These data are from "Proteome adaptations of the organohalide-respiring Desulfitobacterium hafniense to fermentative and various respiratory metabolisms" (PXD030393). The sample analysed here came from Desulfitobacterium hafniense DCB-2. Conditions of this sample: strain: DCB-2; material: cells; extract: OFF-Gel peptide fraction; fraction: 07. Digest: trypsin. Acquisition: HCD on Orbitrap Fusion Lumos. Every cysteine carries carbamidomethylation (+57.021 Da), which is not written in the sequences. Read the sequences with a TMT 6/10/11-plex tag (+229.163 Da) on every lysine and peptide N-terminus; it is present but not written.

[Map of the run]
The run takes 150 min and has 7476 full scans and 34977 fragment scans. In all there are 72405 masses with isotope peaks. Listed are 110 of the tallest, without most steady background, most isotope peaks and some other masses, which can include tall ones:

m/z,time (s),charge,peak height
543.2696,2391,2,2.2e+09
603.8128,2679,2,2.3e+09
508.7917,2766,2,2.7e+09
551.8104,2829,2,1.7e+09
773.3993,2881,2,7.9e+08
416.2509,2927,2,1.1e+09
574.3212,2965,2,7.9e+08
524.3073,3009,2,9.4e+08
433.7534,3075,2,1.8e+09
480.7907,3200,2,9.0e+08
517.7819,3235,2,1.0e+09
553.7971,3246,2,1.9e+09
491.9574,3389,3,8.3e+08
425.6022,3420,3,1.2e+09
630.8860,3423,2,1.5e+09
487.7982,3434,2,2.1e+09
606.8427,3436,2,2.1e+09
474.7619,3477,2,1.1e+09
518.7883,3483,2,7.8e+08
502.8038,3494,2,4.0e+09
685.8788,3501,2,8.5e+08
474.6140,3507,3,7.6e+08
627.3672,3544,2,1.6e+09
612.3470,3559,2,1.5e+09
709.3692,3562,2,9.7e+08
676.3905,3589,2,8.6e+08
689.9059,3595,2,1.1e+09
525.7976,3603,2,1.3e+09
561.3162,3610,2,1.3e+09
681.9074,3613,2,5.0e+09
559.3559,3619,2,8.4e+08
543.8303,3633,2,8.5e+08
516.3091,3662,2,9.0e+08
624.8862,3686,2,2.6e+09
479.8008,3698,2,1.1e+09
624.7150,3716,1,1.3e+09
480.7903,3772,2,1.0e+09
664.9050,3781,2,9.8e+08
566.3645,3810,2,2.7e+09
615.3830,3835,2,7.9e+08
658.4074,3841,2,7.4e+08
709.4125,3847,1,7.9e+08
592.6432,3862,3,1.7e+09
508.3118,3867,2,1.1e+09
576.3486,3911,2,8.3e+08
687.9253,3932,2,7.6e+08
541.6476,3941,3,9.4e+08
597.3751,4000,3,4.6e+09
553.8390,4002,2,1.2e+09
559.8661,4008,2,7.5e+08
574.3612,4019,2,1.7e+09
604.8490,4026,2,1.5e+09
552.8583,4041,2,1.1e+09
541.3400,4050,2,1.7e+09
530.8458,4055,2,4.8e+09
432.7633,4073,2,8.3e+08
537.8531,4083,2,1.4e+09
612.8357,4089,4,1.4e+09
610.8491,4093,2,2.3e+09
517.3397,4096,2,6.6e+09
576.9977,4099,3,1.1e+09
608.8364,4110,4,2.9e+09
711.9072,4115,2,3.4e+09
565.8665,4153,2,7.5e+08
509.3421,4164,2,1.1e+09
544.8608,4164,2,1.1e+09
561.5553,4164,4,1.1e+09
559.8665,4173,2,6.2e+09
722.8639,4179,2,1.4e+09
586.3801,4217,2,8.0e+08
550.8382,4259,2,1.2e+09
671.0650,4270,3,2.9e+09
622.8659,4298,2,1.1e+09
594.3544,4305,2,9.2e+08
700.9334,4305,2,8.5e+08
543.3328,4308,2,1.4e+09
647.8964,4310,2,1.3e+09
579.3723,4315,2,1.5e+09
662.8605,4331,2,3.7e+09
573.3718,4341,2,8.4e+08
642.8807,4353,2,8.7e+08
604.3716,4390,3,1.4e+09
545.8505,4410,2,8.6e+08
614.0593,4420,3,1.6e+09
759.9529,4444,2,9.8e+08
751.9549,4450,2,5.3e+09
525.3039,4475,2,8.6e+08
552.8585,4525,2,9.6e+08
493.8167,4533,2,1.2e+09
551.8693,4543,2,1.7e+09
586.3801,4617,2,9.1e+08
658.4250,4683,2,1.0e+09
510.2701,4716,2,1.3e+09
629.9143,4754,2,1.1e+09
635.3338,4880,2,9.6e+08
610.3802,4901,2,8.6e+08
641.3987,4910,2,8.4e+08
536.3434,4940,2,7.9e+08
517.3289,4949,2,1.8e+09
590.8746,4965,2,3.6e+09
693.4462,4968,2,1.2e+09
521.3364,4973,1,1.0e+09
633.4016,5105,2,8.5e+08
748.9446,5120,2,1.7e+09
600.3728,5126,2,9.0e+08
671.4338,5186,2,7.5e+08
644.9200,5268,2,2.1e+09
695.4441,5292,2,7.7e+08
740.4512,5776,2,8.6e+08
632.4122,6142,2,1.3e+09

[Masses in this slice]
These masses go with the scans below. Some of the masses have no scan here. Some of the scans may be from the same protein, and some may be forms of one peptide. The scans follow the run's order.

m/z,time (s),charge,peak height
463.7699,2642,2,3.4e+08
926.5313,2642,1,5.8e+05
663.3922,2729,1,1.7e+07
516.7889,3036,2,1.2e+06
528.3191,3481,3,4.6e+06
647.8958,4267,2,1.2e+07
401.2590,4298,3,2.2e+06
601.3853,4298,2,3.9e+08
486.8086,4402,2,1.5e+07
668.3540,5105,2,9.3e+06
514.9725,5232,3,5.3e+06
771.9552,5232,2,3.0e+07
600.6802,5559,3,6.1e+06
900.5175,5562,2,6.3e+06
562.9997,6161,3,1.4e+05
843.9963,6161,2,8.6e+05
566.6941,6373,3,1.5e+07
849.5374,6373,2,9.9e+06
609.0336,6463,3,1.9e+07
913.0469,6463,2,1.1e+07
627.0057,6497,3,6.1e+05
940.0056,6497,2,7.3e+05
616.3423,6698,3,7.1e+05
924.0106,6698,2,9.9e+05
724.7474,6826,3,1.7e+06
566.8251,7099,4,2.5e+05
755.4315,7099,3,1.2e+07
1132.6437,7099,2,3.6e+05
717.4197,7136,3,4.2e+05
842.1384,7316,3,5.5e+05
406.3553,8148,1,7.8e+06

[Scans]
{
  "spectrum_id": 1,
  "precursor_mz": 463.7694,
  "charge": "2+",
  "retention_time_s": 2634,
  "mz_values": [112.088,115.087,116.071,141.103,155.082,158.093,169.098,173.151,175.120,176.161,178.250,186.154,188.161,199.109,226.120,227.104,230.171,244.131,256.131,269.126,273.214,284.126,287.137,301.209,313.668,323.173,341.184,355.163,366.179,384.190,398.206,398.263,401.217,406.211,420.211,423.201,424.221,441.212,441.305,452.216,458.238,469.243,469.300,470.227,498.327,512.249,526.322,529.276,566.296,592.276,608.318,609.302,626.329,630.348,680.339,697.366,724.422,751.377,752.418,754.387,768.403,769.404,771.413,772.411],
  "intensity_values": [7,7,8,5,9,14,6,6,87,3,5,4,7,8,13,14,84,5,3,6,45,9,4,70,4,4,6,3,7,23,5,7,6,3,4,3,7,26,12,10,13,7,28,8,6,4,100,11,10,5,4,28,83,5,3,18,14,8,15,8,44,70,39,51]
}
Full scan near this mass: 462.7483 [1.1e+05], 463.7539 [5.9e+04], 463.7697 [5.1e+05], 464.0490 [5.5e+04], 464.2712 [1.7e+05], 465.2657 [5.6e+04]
Possible identities:
1. APAGPER (secure)
Annotated peaks:
immonium R-NH3 112.088
internal PA-CO 141.103
internal GP 155.082
y1-NH3 158.093
internal PA 169.098
y1 175.120
internal PE-CO 199.109
internal PAG 226.120
internal PE 227.104
cleaved tag 230.171
a1 273.214
internal GPE 284.126
y2-NH3 287.137
b1 301.209
y6++ 313.668
internal PAGP 323.173
internal AGPE 355.163
y3-NH3 384.190
b2 398.263
y3 401.217
y4-NH3 441.212
a3 441.305
internal PAGPE 452.216
y4 458.238
b3 469.300
a4 498.327
y5-NH3 512.249
b4 526.322
y5 529.276
y6-H2O 608.318
y6-NH3 609.302
y6 626.329
a6 724.422
b6 752.418

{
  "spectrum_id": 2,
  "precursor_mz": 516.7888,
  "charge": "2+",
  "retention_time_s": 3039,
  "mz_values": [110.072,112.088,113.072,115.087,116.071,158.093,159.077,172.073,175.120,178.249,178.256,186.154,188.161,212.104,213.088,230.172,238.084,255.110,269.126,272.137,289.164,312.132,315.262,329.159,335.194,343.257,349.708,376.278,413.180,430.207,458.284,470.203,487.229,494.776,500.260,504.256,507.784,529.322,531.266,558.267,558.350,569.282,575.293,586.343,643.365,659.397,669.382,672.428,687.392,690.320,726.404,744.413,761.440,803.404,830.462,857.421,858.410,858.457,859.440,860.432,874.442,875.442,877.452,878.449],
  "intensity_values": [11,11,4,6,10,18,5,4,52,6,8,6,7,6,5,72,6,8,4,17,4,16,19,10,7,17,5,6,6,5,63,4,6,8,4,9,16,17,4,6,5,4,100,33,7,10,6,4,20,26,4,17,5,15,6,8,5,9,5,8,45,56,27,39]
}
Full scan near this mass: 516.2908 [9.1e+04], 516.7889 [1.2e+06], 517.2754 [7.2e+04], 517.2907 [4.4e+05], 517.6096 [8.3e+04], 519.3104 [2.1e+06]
Possible identities:
1. LDAGTGNR (secure)
Annotated peaks:
immonium R-NH3 112.088
y1-NH3 158.093
internal GT 159.077
internal GN 172.073
y1 175.120
cleaved tag 230.172
y2-NH3 272.137
y2 289.164
a1 315.262
y3-NH3 329.159
b1 343.257
y4-NH3 430.207
b2 458.284
y5-NH3 487.229
y5 504.256
prec-H2O++ 507.784
b3 529.322
y6-NH3 558.267
a4 558.350
y6 575.293
b4 586.343
a5 659.397
b5-H2O 669.382
b5 687.392
y7 690.320
b6-H2O 726.404
b6 744.413
a7 830.462
b7 858.457

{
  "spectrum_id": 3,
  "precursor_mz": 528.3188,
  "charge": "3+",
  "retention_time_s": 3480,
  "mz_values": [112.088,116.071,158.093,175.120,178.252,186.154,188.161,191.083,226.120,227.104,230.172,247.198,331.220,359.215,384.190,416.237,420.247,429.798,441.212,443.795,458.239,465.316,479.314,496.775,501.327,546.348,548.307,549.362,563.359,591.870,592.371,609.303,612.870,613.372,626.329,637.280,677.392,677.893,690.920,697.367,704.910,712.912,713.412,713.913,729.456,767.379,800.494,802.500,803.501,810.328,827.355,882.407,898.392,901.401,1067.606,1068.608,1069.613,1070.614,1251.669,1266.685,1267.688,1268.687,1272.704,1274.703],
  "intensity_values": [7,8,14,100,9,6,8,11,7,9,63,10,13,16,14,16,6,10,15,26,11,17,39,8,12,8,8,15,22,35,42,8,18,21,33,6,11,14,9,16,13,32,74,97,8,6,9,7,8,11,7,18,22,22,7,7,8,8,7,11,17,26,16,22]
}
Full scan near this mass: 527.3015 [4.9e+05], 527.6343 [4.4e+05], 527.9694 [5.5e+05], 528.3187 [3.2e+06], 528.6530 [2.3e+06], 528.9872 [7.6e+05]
Relative to scan 1, the neutral mass is about 656.41 Da heavier. The peaks in common include scan 1's y1, y4 and y6.
Possible identities:
1. EGIKAPAGPER (secure)
Annotated peaks:
immonium R-NH3 112.088
y1-NH3 158.093
y1 175.120
internal PAG 226.120
cleaved tag 230.172
a1 331.220
b1 359.215
y3-NH3 384.190
b2 416.237
y4-NH3 441.212
b4++ 443.795
y4 458.239
b5++ 479.314
a3 501.327
b7++ 563.359
b8++ 591.870
b8++ 13C 592.371
y6-NH3 609.303
y10++ 612.870
y10++ 13C 613.372
y6 626.329
y7 697.367

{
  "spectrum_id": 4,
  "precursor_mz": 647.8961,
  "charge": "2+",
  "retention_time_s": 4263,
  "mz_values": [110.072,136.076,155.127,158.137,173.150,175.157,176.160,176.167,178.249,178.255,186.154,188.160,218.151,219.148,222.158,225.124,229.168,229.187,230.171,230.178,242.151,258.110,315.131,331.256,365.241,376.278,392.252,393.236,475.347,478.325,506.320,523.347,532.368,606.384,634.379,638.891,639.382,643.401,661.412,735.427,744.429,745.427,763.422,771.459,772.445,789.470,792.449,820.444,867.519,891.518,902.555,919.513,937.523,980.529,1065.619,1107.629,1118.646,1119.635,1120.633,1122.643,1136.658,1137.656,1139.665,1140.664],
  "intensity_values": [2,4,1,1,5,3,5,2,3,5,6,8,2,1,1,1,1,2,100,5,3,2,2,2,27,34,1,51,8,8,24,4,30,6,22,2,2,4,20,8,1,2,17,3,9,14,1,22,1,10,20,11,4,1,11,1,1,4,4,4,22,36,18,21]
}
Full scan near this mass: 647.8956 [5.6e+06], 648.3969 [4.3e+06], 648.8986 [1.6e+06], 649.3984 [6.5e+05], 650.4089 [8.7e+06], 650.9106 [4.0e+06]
Possible identities:
1. YLQEGVK (secure)
Annotated peaks:
immonium Y 136.076
cleaved tag 230.171
internal LQ 242.151
internal QE 258.110
internal QEG 315.131
a1 365.241
y1 376.278
b1 393.236
y2 475.347
a2 478.325
b2 506.320
y3 532.368
a3 606.384
b3 634.379
prec-H2O++ 638.891
prec-NH3++ 639.382
y4-H2O 643.401
y4 661.412
a4 735.427
b4 763.422
y5-H2O 771.459
y5-NH3 772.445
y5 789.470
a5 792.449
b5 820.444
a6 891.518
y6 902.555
b6 919.513

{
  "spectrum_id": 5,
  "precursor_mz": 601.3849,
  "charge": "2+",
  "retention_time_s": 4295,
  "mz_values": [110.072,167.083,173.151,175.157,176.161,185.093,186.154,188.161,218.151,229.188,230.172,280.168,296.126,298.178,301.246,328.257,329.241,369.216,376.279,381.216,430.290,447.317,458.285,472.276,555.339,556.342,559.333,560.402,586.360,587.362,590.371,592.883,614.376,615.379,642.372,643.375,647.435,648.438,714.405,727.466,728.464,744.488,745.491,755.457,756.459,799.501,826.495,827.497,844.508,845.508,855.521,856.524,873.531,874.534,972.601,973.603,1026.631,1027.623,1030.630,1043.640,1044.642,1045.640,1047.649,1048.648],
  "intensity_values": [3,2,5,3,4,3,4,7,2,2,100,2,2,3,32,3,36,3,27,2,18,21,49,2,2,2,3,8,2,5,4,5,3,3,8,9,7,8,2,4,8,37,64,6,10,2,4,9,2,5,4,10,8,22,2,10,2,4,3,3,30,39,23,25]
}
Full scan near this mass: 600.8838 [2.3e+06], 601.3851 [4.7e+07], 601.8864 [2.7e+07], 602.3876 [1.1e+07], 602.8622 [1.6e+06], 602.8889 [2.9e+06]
Possible identities:
1. VEPSLAK (secure)
Annotated peaks:
cleaved tag 230.172
internal PSL-H2O 280.168
internal PSL 298.178
a1 301.246
b1 329.241
internal PSLA 369.216
y1 376.279
a2 430.290
y2 447.317
b2 458.285
b3 555.339
y3 560.402
a4 614.376
b4 642.372
y4 647.435
y5-NH3 727.466
y5 744.488
b5 755.457
b6 826.495
y6-H2O 855.521
y6 873.531

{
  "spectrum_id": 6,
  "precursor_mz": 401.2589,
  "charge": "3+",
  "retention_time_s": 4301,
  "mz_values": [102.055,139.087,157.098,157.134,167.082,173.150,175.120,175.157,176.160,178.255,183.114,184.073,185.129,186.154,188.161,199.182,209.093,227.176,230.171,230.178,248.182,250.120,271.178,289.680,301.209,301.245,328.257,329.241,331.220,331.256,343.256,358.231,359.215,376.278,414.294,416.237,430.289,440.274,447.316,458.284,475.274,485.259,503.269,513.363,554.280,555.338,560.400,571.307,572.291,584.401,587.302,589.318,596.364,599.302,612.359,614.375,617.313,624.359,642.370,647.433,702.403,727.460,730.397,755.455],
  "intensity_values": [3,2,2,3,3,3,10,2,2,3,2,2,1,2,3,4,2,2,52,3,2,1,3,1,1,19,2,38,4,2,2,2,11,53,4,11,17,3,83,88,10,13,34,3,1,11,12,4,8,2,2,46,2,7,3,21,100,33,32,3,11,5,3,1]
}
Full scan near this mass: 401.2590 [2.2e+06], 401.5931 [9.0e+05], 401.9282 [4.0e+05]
Same neutral mass as scan 5, at another charge and at about the same time. The peaks in common include that scan's b2, b3, b4, b5, y1, y2, y3 and y4.
Possible identities:
1. VEPSLAK (secure)
Annotated peaks:
immonium E 102.055
internal LA-CO 157.134
internal LA 185.129
cleaved tag 230.171
a1 301.245
b1 329.241
y1 376.278
a2 430.289
b2-H2O 440.274
y2 447.316
b2 458.284
b3 555.338
y3 560.400
a4 614.375
b4-H2O 624.359
b4 642.370
y4 647.433
y5-NH3 727.460
b5 755.455

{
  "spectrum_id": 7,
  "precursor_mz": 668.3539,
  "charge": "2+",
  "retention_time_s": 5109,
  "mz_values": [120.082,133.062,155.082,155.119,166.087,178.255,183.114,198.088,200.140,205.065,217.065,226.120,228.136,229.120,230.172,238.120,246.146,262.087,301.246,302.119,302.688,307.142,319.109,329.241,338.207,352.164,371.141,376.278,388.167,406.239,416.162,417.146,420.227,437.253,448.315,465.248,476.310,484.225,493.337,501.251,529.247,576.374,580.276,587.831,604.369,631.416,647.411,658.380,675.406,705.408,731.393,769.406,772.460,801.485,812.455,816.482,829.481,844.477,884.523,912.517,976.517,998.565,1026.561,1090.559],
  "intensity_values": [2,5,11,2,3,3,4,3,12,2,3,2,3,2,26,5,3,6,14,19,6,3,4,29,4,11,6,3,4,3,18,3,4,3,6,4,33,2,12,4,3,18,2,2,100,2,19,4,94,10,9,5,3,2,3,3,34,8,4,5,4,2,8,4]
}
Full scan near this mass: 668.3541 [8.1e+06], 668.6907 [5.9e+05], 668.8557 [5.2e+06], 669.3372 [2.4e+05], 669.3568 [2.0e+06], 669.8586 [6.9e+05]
Possible identities:
1. VFQAPGM(ox)NIN (secure)
Annotated peaks:
immonium F 120.082
y1 133.062
internal PG 155.082
internal GM(ox) 205.065
internal APG 226.120
y2-H2O 228.136
y2-NH3 229.120
cleaved tag 230.172
y2 246.146
internal M(ox)N 262.087
a1 301.246
internal PGM(ox) 302.119
internal GM(ox)N 319.109
b1 329.241
internal PGM(ox)N 416.162
a2 448.315
b2 476.310
internal PGM(ox)NI 529.247
a3 576.374
b3 604.369
a4 647.411
b4-NH3 658.380
b4 675.406
b5 772.460
a6 801.485
b6-NH3 812.455
b6 829.481
b7-CH4SO 912.517
b7 976.517
b8-CH4SO 1026.561
b8 1090.559

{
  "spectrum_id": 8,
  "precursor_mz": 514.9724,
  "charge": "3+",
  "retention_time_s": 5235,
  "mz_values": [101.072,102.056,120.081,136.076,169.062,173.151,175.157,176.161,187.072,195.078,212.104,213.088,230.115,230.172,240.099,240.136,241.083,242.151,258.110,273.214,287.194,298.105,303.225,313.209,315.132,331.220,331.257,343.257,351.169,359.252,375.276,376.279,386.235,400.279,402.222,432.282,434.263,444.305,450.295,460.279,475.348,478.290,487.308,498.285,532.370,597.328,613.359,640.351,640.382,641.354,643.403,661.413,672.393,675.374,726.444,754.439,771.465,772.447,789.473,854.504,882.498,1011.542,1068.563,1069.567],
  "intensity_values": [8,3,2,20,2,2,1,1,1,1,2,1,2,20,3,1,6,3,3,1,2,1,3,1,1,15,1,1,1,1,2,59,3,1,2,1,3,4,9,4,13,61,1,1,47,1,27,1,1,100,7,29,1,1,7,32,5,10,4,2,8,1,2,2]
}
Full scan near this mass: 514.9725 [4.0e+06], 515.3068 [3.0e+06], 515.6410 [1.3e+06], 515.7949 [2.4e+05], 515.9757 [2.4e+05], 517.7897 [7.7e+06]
Against scan 4, the neutral mass is about 248.12 Da heavier. Recurring here: that scan's y1, y2, y3, y4 and y5. Moved by the same mass: that scan's b1 to 641.354 (b3 here), b2 to 754.439 (b4 here), b3 to 882.498 (b5 here), b4 to 1011.542 (b6 here), b5 to 1068.563 (b7 here).
Possible identities:
1. TFYLQEGVK (secure)
Annotated peaks:
immonium Q 101.072
immonium E 102.056
immonium F 120.081
immonium Y 136.076
internal EG-H2O 169.062
internal EG 187.072
internal QE-CO 230.115
cleaved tag 230.172
internal QE-H2O 240.099
internal LQ 242.151
internal QE 258.110
a1 303.225
internal QEG 315.132
b1 331.220
y1-NH3 359.252
y1 376.279
y5-H2O++ 386.235
a2 450.295
b2-H2O 460.279
y2 475.348
b2 478.290
y3 532.370
a3 613.359
b3 641.354
y4-H2O 643.403
y4 661.413
a4 726.444
b4 754.439
y5-H2O 771.465
y5-NH3 772.447
y5 789.473
a5 854.504
b5 882.498
b6 1011.542
b7 1068.563
b7 13C 1069.567

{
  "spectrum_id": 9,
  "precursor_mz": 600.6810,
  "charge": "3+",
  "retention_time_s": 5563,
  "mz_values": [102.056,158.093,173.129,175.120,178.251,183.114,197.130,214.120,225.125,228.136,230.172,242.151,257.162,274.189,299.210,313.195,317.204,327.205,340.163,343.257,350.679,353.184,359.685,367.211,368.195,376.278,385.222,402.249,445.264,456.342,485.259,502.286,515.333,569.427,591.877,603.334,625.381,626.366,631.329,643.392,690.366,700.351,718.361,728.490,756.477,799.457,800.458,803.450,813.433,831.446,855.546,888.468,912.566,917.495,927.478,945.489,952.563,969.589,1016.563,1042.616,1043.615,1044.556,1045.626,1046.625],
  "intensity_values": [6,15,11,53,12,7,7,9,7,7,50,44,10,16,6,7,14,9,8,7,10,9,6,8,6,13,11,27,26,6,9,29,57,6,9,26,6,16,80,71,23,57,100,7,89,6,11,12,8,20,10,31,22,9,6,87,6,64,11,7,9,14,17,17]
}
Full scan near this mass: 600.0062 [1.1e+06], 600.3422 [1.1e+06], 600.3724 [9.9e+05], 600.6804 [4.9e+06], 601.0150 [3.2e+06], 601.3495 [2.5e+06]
Possible identities:
1. SQGESLGGVLQIQVR (secure)
Annotated peaks:
immonium E 102.056
y1-NH3 158.093
y1 175.120
internal GGV 214.120
internal QV 228.136
cleaved tag 230.172
internal LQ 242.151
y2-NH3 257.162
y2 274.189
b1 317.204
internal LGGV 327.205
y3-NH3 385.222
y3 402.249
b2 445.264
b3-NH3 485.259
b3 502.286
y4 515.333
a4 603.334
y5-NH3 626.366
b4 631.329
y5 643.392
a5 690.366
b5-H2O 700.351
b5 718.361
y6 756.477
a6 803.450
b6-H2O 813.433
b6 831.446
y7 855.546
b7 888.468
y8 912.566
a8 917.495
b8-H2O 927.478
b8 945.489
y9-NH3 952.563
y9 969.589
a9 1016.563
b9 1044.556

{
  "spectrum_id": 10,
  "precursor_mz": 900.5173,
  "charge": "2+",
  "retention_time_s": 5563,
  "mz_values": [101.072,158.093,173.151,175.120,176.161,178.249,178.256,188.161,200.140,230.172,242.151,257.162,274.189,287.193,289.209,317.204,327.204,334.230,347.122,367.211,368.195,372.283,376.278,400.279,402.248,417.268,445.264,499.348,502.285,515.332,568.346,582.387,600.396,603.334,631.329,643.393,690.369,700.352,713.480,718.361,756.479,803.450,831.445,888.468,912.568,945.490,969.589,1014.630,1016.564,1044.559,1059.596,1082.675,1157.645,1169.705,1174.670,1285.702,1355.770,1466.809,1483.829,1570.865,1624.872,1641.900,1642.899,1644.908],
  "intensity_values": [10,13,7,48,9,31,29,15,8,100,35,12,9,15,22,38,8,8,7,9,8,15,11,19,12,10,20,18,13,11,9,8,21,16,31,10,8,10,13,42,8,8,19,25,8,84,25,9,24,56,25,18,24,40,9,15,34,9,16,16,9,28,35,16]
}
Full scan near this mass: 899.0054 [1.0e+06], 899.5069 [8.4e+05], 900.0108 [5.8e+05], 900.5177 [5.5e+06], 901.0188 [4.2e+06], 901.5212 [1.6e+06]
Same neutral mass as scan 9, at another charge and at about the same time. The peaks in common include that scan's y1, y2, y3, y4, y5, y6, y8 and y9.
Possible identities:
1. SQGESLGGVLQIQVR (secure)
Annotated peaks:
immonium Q 101.072
y1-NH3 158.093
y1 175.120
cleaved tag 230.172
internal LQ 242.151
y2-NH3 257.162
y2 274.189
a1 289.209
b1 317.204
internal LGGV 327.204
y3 402.248
a2 417.268
b2 445.264
b3 502.285
y4 515.332
a4 603.334
b4 631.329
y5 643.393
a5 690.369
b5-H2O 700.352
b5 718.361
y6 756.479
a6 803.450
b6 831.445
b7 888.468
y8 912.568
b8 945.490
y9 969.589
a9 1016.564
b9 1044.559
y10 1082.675
b10 1157.645
y11 1169.705
b11 1285.702
y13 1355.770
y14-NH3 1466.809
y14 1483.829

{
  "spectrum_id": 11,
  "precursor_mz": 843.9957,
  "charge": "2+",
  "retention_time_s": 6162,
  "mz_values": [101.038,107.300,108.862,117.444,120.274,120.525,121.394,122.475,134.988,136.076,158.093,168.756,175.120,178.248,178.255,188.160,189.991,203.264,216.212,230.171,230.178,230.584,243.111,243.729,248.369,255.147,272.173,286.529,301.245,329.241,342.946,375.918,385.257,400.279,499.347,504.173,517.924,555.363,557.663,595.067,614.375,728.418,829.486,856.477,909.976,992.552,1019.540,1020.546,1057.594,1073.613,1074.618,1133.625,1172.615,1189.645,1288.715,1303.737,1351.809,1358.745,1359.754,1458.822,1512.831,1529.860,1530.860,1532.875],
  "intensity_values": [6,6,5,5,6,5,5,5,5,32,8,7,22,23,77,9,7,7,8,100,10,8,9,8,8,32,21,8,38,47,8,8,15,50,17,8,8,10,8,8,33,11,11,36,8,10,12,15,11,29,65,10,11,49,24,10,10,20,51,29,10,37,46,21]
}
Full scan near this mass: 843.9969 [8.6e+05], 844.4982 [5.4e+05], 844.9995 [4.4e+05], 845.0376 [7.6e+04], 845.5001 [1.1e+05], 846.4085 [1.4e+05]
Possible identities:
1. VAVDNQYLGLIPR (secure)
Annotated peaks:
immonium Y 136.076
y1-NH3 158.093
y1 175.120
cleaved tag 230.171
y2-NH3 255.147
y2 272.173
a1 301.245
b1 329.241
y3 385.257
b2 400.279
b3 499.347
y5 555.363
b4 614.375
b5 728.418
b6 856.477
b7 1019.540
b7 13C 1020.546
y9 1073.613
b9-NH3 1172.615
b9 1189.645
y12 1358.745

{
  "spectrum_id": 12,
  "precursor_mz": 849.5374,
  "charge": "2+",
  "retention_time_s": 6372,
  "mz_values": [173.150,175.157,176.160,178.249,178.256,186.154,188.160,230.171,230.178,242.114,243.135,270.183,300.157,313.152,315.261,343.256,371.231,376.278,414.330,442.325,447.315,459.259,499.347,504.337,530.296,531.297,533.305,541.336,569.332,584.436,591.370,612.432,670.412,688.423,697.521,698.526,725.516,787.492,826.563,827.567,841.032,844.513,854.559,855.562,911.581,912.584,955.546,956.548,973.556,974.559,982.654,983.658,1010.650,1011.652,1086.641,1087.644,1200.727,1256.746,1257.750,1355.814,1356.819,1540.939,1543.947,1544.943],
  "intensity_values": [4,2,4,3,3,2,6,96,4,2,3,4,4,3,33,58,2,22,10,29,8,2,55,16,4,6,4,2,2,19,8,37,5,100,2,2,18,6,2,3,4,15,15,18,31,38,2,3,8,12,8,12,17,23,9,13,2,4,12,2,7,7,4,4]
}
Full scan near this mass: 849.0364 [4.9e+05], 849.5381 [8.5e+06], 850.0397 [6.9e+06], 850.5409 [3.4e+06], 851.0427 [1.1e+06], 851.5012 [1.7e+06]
Possible identities:
1. LVGILEGVPSGAK (secure)
Annotated peaks:
cleaved tag 230.171
internal PSG 242.114
internal LE 243.135
internal VGI 270.183
internal LEG 300.157
internal PSGA 313.152
a1 315.261
b1 343.256
y1 376.278
a2 414.330
b2 442.325
y2 447.315
b3 499.347
y3 504.337
a4 584.436
y4 591.370
b4 612.432
y5-H2O 670.412
y5 688.423
a5 697.521
b5 725.516
y6 787.492
a6 826.563
y7 844.513
b6 854.559
b7 911.581
y8-H2O 955.546
y8 973.556
a8 982.654
b8 1010.650
y9 1086.641
y11 1256.746
y12 1355.814

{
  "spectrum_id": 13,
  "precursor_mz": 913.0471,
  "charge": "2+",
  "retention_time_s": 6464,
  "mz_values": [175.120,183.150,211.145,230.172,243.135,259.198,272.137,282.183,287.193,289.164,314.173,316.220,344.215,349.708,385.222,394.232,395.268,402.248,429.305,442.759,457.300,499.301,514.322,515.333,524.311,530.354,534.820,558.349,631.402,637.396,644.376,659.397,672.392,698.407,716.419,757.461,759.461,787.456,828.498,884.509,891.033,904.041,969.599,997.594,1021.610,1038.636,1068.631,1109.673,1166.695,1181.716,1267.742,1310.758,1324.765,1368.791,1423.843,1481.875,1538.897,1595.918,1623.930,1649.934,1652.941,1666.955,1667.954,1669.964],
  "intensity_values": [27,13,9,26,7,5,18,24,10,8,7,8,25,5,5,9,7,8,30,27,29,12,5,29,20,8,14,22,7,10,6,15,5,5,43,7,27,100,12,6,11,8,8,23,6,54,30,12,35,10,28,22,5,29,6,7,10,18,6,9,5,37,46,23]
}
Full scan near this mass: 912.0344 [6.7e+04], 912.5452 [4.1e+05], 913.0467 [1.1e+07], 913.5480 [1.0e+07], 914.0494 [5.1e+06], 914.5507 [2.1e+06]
Possible identities:
1. GGLTTGAPIALEIINR (secure)
Annotated peaks:
y1 175.120
internal PI-CO 183.150
internal PI 211.145
cleaved tag 230.172
internal LE 243.135
a1 259.198
y2-NH3 272.137
internal API 282.183
b1 287.193
y2 289.164
internal ALE 314.173
a2 316.220
b2 344.215
y3-NH3 385.222
internal PIAL 395.268
y3 402.248
a3 429.305
b3 457.300
y4 515.333
internal PIALE 524.311
a4 530.354
b4 558.349
a5 631.402
internal PIALEI 637.396
y5 644.376
b5 659.397
b6-H2O 698.407
b6 716.419
y6 757.461
a7 759.461
b7 787.456
y7 828.498
b8 884.509
prec-H2O++ 904.041
a9 969.599
b9 997.594
y9-NH3 1021.610
y9 1038.636
b10 1068.631
y10 1109.673
y11 1166.695
b11 1181.716
y12 1267.742
b12 1310.758
y13 1368.791
b13 1423.843
y14 1481.875
y15 1538.897

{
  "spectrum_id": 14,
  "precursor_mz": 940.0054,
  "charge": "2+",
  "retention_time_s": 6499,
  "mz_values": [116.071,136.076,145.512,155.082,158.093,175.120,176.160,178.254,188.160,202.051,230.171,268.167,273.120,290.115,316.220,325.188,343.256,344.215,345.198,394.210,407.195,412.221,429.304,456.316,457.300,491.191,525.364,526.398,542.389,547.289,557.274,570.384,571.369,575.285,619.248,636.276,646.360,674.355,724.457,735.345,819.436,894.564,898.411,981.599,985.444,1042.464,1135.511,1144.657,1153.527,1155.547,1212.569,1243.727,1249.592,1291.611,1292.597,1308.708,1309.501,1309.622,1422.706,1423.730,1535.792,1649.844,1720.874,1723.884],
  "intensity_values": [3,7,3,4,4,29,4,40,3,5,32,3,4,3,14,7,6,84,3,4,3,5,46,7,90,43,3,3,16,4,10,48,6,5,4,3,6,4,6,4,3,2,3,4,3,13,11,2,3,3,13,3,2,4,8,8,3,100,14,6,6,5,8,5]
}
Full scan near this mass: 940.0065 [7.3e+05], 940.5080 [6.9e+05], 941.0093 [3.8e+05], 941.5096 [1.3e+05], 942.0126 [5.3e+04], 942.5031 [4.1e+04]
Possible identities:
1. NLLPGLGSYVQW(diox)DR (probable)
Annotated peaks:
immonium Y 136.076
internal PG 155.082
y1-NH3 158.093
y1 175.120
cleaved tag 230.171
internal LPG 268.167
y2-NH3 273.120
a1 316.220
internal PGLG 325.188
b1 344.215
internal GSYV 407.195
internal PGLGS 412.221
a2 429.304
b2 457.300
y3-NH3 491.191
a3 542.389
b3 570.384
internal PGLGSY 575.285
y4-NH3 619.248
y4 636.276
b5 724.457
y5 735.345
b7 894.564
y6 898.411
b8 981.599
y7 985.444
y8 1042.464
b9 1144.657
y9 1155.547
y10 1212.569
b10 1243.727
y11-H2O 1291.611
y11-NH3 1292.597
y11 1309.622
y12 1422.706
y13 1535.792

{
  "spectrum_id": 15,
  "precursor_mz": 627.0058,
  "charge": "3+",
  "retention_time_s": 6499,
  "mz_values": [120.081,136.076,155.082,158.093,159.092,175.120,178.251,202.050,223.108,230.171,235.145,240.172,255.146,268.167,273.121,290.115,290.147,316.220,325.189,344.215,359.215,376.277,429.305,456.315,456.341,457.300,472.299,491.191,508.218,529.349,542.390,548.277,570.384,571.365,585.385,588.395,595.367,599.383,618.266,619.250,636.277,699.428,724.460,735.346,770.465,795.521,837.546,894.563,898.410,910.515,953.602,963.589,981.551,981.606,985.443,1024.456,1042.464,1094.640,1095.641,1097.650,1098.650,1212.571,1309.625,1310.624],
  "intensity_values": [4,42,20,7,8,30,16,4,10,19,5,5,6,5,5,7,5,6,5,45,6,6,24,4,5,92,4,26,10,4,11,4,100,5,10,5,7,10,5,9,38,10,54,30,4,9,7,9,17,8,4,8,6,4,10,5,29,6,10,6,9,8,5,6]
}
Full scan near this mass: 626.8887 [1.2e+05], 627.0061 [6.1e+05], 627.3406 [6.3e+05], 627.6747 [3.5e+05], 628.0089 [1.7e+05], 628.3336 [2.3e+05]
Same neutral mass as scan 14, in a different charge state and at about the same time. Shared peaks include that scan's y1, y4, y5, y6, y7, y8, y10 and y11.
Possible identities:
1. NLLPGLGSYVQW(diox)DR (probable)
Annotated peaks:
immonium Y 136.076
internal PG 155.082
y1-NH3 158.093
immonium W 159.092
y1 175.120
cleaved tag 230.171
internal LPG 268.167
y2-NH3 273.121
y2 290.147
a1 316.220
internal PGLG 325.189
b1 344.215
a2 429.305
b2 457.300
y3-NH3 491.191
y3 508.218
a3 542.390
b3 570.384
y4-H2O 618.266
y4-NH3 619.250
y4 636.277
b5 724.460
y5 735.346
b6 837.546
b7 894.563
y6 898.410
a8 953.602
b8-H2O 963.589
b8 981.606
y7 985.443
y8-H2O 1024.456
y8 1042.464
y10 1212.571
y11 1309.625
y11 13C 1310.624

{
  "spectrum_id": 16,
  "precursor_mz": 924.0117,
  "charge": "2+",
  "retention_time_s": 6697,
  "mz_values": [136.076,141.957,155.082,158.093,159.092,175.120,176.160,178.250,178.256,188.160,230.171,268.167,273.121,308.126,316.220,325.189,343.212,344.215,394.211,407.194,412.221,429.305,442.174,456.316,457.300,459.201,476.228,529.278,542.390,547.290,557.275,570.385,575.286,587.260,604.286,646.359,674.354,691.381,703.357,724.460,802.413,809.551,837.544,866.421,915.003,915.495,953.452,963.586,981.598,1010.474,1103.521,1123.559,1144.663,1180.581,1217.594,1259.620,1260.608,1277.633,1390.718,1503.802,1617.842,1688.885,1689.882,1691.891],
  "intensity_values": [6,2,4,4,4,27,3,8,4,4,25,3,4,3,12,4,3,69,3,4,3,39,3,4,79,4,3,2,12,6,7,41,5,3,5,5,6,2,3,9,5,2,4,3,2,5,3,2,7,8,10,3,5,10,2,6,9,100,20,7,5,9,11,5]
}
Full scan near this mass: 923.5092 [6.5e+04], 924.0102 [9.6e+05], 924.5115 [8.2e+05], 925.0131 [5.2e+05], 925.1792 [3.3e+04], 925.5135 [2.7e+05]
Relative to scan 15, the neutral mass is about 31.99 Da lighter. The peaks in common include that scan's b1, b2, b3, b5, b6, b8 and y1. Moved by the same mass: that scan's y3 to 476.228, y4 to 604.286, y5 to 703.357, y6 to 866.421, y7 to 953.452.
Possible identities:
1. NLLPGLGSYVQWDR (secure)
Annotated peaks:
immonium Y 136.076
internal PG 155.082
y1-NH3 158.093
immonium W 159.092
y1 175.120
cleaved tag 230.171
internal LPG 268.167
y2-NH3 273.121
internal GSY 308.126
a1 316.220
internal PGLG 325.189
b1 344.215
internal GSYV 407.194
internal PGLGS 412.221
a2 429.305
b2 457.300
y3-NH3 459.201
y3 476.228
a3 542.390
b3 570.385
internal PGLGSY 575.286
y4-NH3 587.260
y4 604.286
y5 703.357
b5 724.460
a6 809.551
b6 837.544
y6 866.421
prec-H2O++ 915.003
prec-NH3++ 915.495
y7 953.452
b8-H2O 963.586
b8 981.598
y8 1010.474
y9 1123.559
b9 1144.663
y10 1180.581
y11-H2O 1259.620
y11-NH3 1260.608
y11 1277.633
y12 1390.718
y13 1503.802

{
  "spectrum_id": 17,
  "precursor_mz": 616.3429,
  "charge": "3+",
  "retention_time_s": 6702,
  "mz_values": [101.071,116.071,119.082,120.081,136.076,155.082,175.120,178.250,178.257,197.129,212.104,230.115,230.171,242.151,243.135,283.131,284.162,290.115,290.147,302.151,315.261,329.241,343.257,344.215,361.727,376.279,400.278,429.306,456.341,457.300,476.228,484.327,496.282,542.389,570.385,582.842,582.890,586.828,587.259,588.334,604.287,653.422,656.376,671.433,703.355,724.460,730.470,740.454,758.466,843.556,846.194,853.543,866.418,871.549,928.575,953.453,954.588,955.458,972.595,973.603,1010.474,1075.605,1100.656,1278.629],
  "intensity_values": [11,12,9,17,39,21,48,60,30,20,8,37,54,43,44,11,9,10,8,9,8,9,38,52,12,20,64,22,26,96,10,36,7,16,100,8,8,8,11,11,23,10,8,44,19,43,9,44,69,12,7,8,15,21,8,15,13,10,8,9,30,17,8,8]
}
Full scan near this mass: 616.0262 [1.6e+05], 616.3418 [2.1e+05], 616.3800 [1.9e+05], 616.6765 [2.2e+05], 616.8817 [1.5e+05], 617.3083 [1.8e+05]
Same neutral mass as scan 16, in a different charge state and at about the same time. Recurring here: that scan's b5, y1, y3, y4, y5, y6, y7 and y8.
Possible identities:
1. NLLPGLGSYVQWDR (secure)
Annotated peaks:
immonium Q 101.071
immonium Y 136.076
y1 175.120
cleaved tag 230.171
y2 290.147
b1 344.215
a2 429.306
b2 457.300
y3 476.228
a3 542.389
b3 570.385
y4-NH3 587.259
y4 604.287
y5 703.355
b5 724.460
y6 866.418
y7 953.453
y8 1010.474

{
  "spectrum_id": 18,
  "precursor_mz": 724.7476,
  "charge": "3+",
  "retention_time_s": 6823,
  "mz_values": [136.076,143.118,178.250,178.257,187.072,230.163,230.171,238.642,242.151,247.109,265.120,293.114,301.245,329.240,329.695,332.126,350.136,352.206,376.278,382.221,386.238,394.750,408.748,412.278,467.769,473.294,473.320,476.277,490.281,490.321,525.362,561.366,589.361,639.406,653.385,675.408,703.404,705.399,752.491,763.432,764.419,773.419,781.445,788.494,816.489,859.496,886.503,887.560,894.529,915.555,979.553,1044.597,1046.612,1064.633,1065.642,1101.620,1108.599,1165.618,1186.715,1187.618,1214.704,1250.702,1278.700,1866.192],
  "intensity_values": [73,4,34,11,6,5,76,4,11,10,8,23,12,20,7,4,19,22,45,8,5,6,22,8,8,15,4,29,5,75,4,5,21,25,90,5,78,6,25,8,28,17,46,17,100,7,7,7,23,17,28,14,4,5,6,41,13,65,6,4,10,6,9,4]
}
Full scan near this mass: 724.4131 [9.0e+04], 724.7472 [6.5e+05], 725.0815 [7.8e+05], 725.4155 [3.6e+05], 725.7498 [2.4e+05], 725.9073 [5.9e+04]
Possible identities:
1. VM(ox)INIYEGLLQYNK (secure)
Annotated peaks:
immonium Y 136.076
internal EG 187.072
cleaved tag 230.171
internal LQ 242.151
internal YE-CO 265.120
internal YE 293.114
a1 301.245
b1 329.240
internal YEG-H2O 332.126
internal YEG 350.136
y1 376.278
b2-CH4SO 412.278
y2-NH3 473.294
b2 476.277
y2 490.321
b3-CH4SO 525.362
a3 561.366
b3 589.361
b4-CH4SO 639.406
y3 653.385
a4 675.408
b4 703.404
b5-CH4SO 752.491
y4-H2O 763.432
y4-NH3 764.419
y4 781.445
a5 788.494
b5 816.489
y5 894.529
b6-CH4SO 915.555
b6 979.553
b7-CH4SO 1044.597
y7 1064.633
y7 13C 1065.642
b8-CH4SO 1101.620
b7 1108.599
b8 1165.618
b9-CH4SO 1214.704
a9 1250.702
b9 1278.700

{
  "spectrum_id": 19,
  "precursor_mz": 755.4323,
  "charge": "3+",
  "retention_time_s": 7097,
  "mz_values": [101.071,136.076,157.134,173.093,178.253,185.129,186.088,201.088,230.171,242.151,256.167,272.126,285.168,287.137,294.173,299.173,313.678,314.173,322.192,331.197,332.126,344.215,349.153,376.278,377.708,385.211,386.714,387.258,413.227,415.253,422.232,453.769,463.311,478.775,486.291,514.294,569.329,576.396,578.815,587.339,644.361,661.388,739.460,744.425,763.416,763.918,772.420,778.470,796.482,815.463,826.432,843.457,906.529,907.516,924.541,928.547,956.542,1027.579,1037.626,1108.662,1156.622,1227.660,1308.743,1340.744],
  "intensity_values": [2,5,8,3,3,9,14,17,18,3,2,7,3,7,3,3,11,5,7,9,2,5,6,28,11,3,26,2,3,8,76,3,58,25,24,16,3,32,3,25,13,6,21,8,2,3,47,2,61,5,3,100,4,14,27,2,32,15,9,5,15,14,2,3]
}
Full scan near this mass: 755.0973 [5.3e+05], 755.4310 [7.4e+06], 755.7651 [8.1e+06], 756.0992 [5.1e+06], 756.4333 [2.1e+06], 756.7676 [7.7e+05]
Possible identities:
1. NAATGQALAEAIQGYLSK (secure)
Annotated peaks:
immonium Q 101.071
immonium Y 136.076
internal AL-CO 157.134
internal AT 173.093
internal AL 185.129
internal GQ 186.088
internal AE 201.088
cleaved tag 230.171
internal IQ 242.151
internal ALA 256.167
internal AEA 272.126
internal TGQ 287.137
internal IQG 299.173
internal LAE 314.173
b1 344.215
internal QGY 349.153
y1 376.278
internal ALAE 385.211
a2 387.258
b2 415.253
y6-H2O++ 453.769
y2 463.311
b3 486.291
b4-H2O 569.329
y3 576.396
b4 587.339
b5 644.361
y4 739.460
a6 744.425
b6 772.420
y5-H2O 778.470
y5 796.482
a7 815.463
b7-NH3 826.432
b7 843.457
y6-H2O 906.529
y6-NH3 907.516
y6 924.541
a8 928.547
b8 956.542
b9 1027.579
y7 1037.626
y8 1108.662
b10 1156.622
b11 1227.660
y10 1308.743
b12 1340.744

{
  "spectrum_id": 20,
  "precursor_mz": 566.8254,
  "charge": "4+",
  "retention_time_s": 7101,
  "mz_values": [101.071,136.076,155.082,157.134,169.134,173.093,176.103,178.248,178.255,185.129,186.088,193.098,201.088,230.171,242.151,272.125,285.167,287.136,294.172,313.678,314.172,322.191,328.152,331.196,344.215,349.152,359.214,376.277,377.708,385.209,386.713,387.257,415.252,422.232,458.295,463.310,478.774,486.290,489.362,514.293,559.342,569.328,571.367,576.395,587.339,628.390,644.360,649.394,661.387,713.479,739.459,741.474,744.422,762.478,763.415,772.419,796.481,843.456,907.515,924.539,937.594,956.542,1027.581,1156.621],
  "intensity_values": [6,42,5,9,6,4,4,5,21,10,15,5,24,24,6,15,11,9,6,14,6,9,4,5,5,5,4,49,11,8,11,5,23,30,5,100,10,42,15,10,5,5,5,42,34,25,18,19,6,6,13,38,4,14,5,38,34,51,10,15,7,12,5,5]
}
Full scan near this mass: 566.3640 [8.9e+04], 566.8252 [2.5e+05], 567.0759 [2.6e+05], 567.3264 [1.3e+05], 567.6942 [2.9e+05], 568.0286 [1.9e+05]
Same neutral mass as scan 19, in a different charge state and at about the same time. Recurring here: scan 19's b9, b10, y1, y2, y3, y4, y5 and y6.
Possible identities:
1. NAATGQALAEAIQGYLSK (secure)
Annotated peaks:
immonium Q 101.071
immonium Y 136.076
internal AT-H2O 155.082
internal AL-CO 157.134
internal AT 173.093
internal AL 185.129
internal GQ 186.088
internal AE 201.088
cleaved tag 230.171
internal IQ 242.151
internal AEA 272.125
internal TGQ 287.136
internal LAE 314.172
b1 344.215
internal QGY 349.152
y1 376.277
internal ALAE 385.209
a2 387.257
b2 415.252
a3 458.295
y2 463.310
b3 486.290
a4 559.342
b4-H2O 569.328
y3 576.395
b4 587.339
b5 644.360
y4 739.459
a6 744.422
b6 772.419
y5 796.481
b7 843.456
y6-NH3 907.515
y6 924.539
b8 956.542
b9 1027.581
b10 1156.621

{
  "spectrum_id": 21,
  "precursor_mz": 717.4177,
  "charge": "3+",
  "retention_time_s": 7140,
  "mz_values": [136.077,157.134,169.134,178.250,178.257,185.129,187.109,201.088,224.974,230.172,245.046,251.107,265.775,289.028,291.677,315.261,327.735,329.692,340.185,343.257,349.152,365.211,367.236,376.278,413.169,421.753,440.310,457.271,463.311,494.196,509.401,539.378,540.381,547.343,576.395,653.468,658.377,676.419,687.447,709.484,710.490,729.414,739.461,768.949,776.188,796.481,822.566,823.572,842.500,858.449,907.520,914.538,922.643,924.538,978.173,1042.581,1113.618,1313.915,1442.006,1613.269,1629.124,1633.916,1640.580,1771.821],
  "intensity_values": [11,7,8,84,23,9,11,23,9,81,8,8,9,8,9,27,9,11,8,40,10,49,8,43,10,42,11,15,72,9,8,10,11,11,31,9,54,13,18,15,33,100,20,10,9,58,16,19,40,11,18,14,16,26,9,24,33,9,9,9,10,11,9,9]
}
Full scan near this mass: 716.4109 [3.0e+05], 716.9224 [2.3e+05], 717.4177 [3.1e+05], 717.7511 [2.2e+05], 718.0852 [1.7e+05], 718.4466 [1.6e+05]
Compared with scan 20, this peptide measures about 114.04 Da lighter. The peaks in common include scan 20's y1, y2, y3, y4, y5 and y6. Shifted by that mass: that scan's b6 to 658.377 (b5 here), b7 to 729.414 (b6 here), b8 to 842.500 (b7 here), b10 to 1042.581 (b9 here).
Possible identities:
1. AATGQALAEAIQGYLSK (secure)
Annotated peaks:
immonium Y 136.077
cleaved tag 230.172
internal QGY 349.152
y1 376.278
y2 463.311
y3 576.395
b5 658.377
b6 729.414
y4 739.461
y5 796.481
b7 842.500
y6-NH3 907.520
y6 924.538
b9 1042.581
b10 1113.618

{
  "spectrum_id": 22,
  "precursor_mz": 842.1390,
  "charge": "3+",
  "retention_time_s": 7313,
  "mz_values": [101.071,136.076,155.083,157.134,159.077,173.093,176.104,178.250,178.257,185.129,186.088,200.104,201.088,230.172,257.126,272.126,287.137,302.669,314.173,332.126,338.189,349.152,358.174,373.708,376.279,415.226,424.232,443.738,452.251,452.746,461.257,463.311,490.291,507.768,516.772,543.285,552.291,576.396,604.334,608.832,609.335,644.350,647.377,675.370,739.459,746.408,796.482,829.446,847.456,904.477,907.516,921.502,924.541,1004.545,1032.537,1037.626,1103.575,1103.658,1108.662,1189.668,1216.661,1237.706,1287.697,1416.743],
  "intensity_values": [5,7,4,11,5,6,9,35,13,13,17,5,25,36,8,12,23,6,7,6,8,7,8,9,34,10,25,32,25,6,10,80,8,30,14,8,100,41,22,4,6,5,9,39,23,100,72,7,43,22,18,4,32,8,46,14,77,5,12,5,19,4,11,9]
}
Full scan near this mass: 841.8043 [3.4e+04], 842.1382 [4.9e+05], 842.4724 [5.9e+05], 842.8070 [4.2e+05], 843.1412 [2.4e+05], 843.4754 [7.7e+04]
Against scan 19, this peptide measures about 260.12 Da heavier. Recurring here: scan 19's y1, y2, y3, y4, y5, y6, y7 and y8. Moved by the same mass: scan 19's b1 to 604.334 (b3 here), b2 to 675.370 (b4 here), b3 to 746.408 (b5 here), b4 to 847.456 (b6 here), b5 to 904.477 (b7 here).
Possible identities:
1. PYNAATGQALAEAIQGYLSK (secure)
Annotated peaks:
immonium Q 101.071
immonium Y 136.076
internal AT-H2O 155.083
internal AL-CO 157.134
internal TG 159.077
internal AT 173.093
internal AL 185.129
internal NA 186.088
internal QA 200.104
internal AE 201.088
cleaved tag 230.172
internal NAA 257.126
internal AEA 272.126
internal TGQ 287.137
internal LAE 314.173
internal YNA 349.152
internal NAAT 358.174
y1 376.279
y2 463.311
b2 490.291
y3 576.396
b3 604.334
a4 647.377
b4 675.370
y4 739.459
b5 746.408
y5 796.482
b6-H2O 829.446
b6 847.456
b7 904.477
y6-NH3 907.516
y6 924.541
a8 1004.545
b8 1032.537
y7 1037.626
b9 1103.575
y8 1108.662
b10 1216.661
y9 1237.706
b11 1287.697
b12 1416.743

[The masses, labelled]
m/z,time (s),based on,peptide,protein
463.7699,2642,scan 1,APAGPER,4-phytase (B8G1Z7)
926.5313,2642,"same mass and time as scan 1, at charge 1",APAGPER,4-phytase (B8G1Z7)
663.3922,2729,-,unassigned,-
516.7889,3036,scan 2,LDAGTGNR,RNA binding S1 domain protein (B8FYK3)
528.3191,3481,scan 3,EGIKAPAGPER,4-phytase (B8G1Z7)
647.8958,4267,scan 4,YLQEGVK,4-phytase (B8G1Z7)
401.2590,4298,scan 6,VEPSLAK,4-phytase (B8G1Z7)
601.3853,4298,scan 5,VEPSLAK,4-phytase (B8G1Z7)
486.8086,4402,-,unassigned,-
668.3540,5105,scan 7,VFQAPGM(ox)NIN,4-phytase (B8G1Z7)
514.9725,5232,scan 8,TFYLQEGVK,4-phytase (B8G1Z7)
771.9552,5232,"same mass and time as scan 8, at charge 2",TFYLQEGVK,4-phytase (B8G1Z7)
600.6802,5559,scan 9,SQGESLGGVLQIQVR,aroC
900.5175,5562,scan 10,SQGESLGGVLQIQVR,aroC
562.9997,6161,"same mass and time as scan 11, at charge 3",VAVDNQYLGLIPR,RNA binding S1 domain protein (B8FYK3)
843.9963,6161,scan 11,VAVDNQYLGLIPR,RNA binding S1 domain protein (B8FYK3)
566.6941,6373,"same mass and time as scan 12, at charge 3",LVGILEGVPSGAK,aroC
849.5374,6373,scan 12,LVGILEGVPSGAK,aroC
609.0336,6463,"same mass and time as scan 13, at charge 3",GGLTTGAPIALEIINR,aroC
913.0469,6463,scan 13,GGLTTGAPIALEIINR,aroC
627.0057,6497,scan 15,NLLPGLGSYVQW(diox)DR,aroC
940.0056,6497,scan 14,NLLPGLGSYVQW(diox)DR,aroC
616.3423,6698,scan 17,NLLPGLGSYVQWDR,aroC
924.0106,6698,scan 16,NLLPGLGSYVQWDR,aroC
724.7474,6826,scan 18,VM(ox)INIYEGLLQYNK,4-phytase (B8G1Z7)
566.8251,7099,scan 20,NAATGQALAEAIQGYLSK,4-phytase (B8G1Z7)
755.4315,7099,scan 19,NAATGQALAEAIQGYLSK,4-phytase (B8G1Z7)
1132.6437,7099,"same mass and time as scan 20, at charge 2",NAATGQALAEAIQGYLSK,4-phytase (B8G1Z7)
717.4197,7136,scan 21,AATGQALAEAIQGYLSK,4-phytase (B8G1Z7)
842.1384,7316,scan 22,PYNAATGQALAEAIQGYLSK,4-phytase (B8G1Z7)
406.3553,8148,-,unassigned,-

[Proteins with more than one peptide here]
- Scans 1, 3, 4, 5, 6, 7, 8, 18, 19, 20, 21 and 22: 10 peptides of 4-phytase (Dhaf_0453, B8G1Z7). These scans cover residues 71-84, 89-95, 107-115, 280-289, 377-396 and 464-474 of its 526 residues.
- Scans 2 and 11: 2 peptides of RNA binding S1 domain protein (Dhaf_2903, B8FYK3). These scans cover residues 22-29 and 165-177 of its 278 residues.
- Scans 9, 10, 12, 13, 14, 15, 16 and 17: 4 peptides of Chorismate synthase (aroC, B8FQ92). These scans cover residues 14-26, 64-79 and 203-231 of its 382 residues.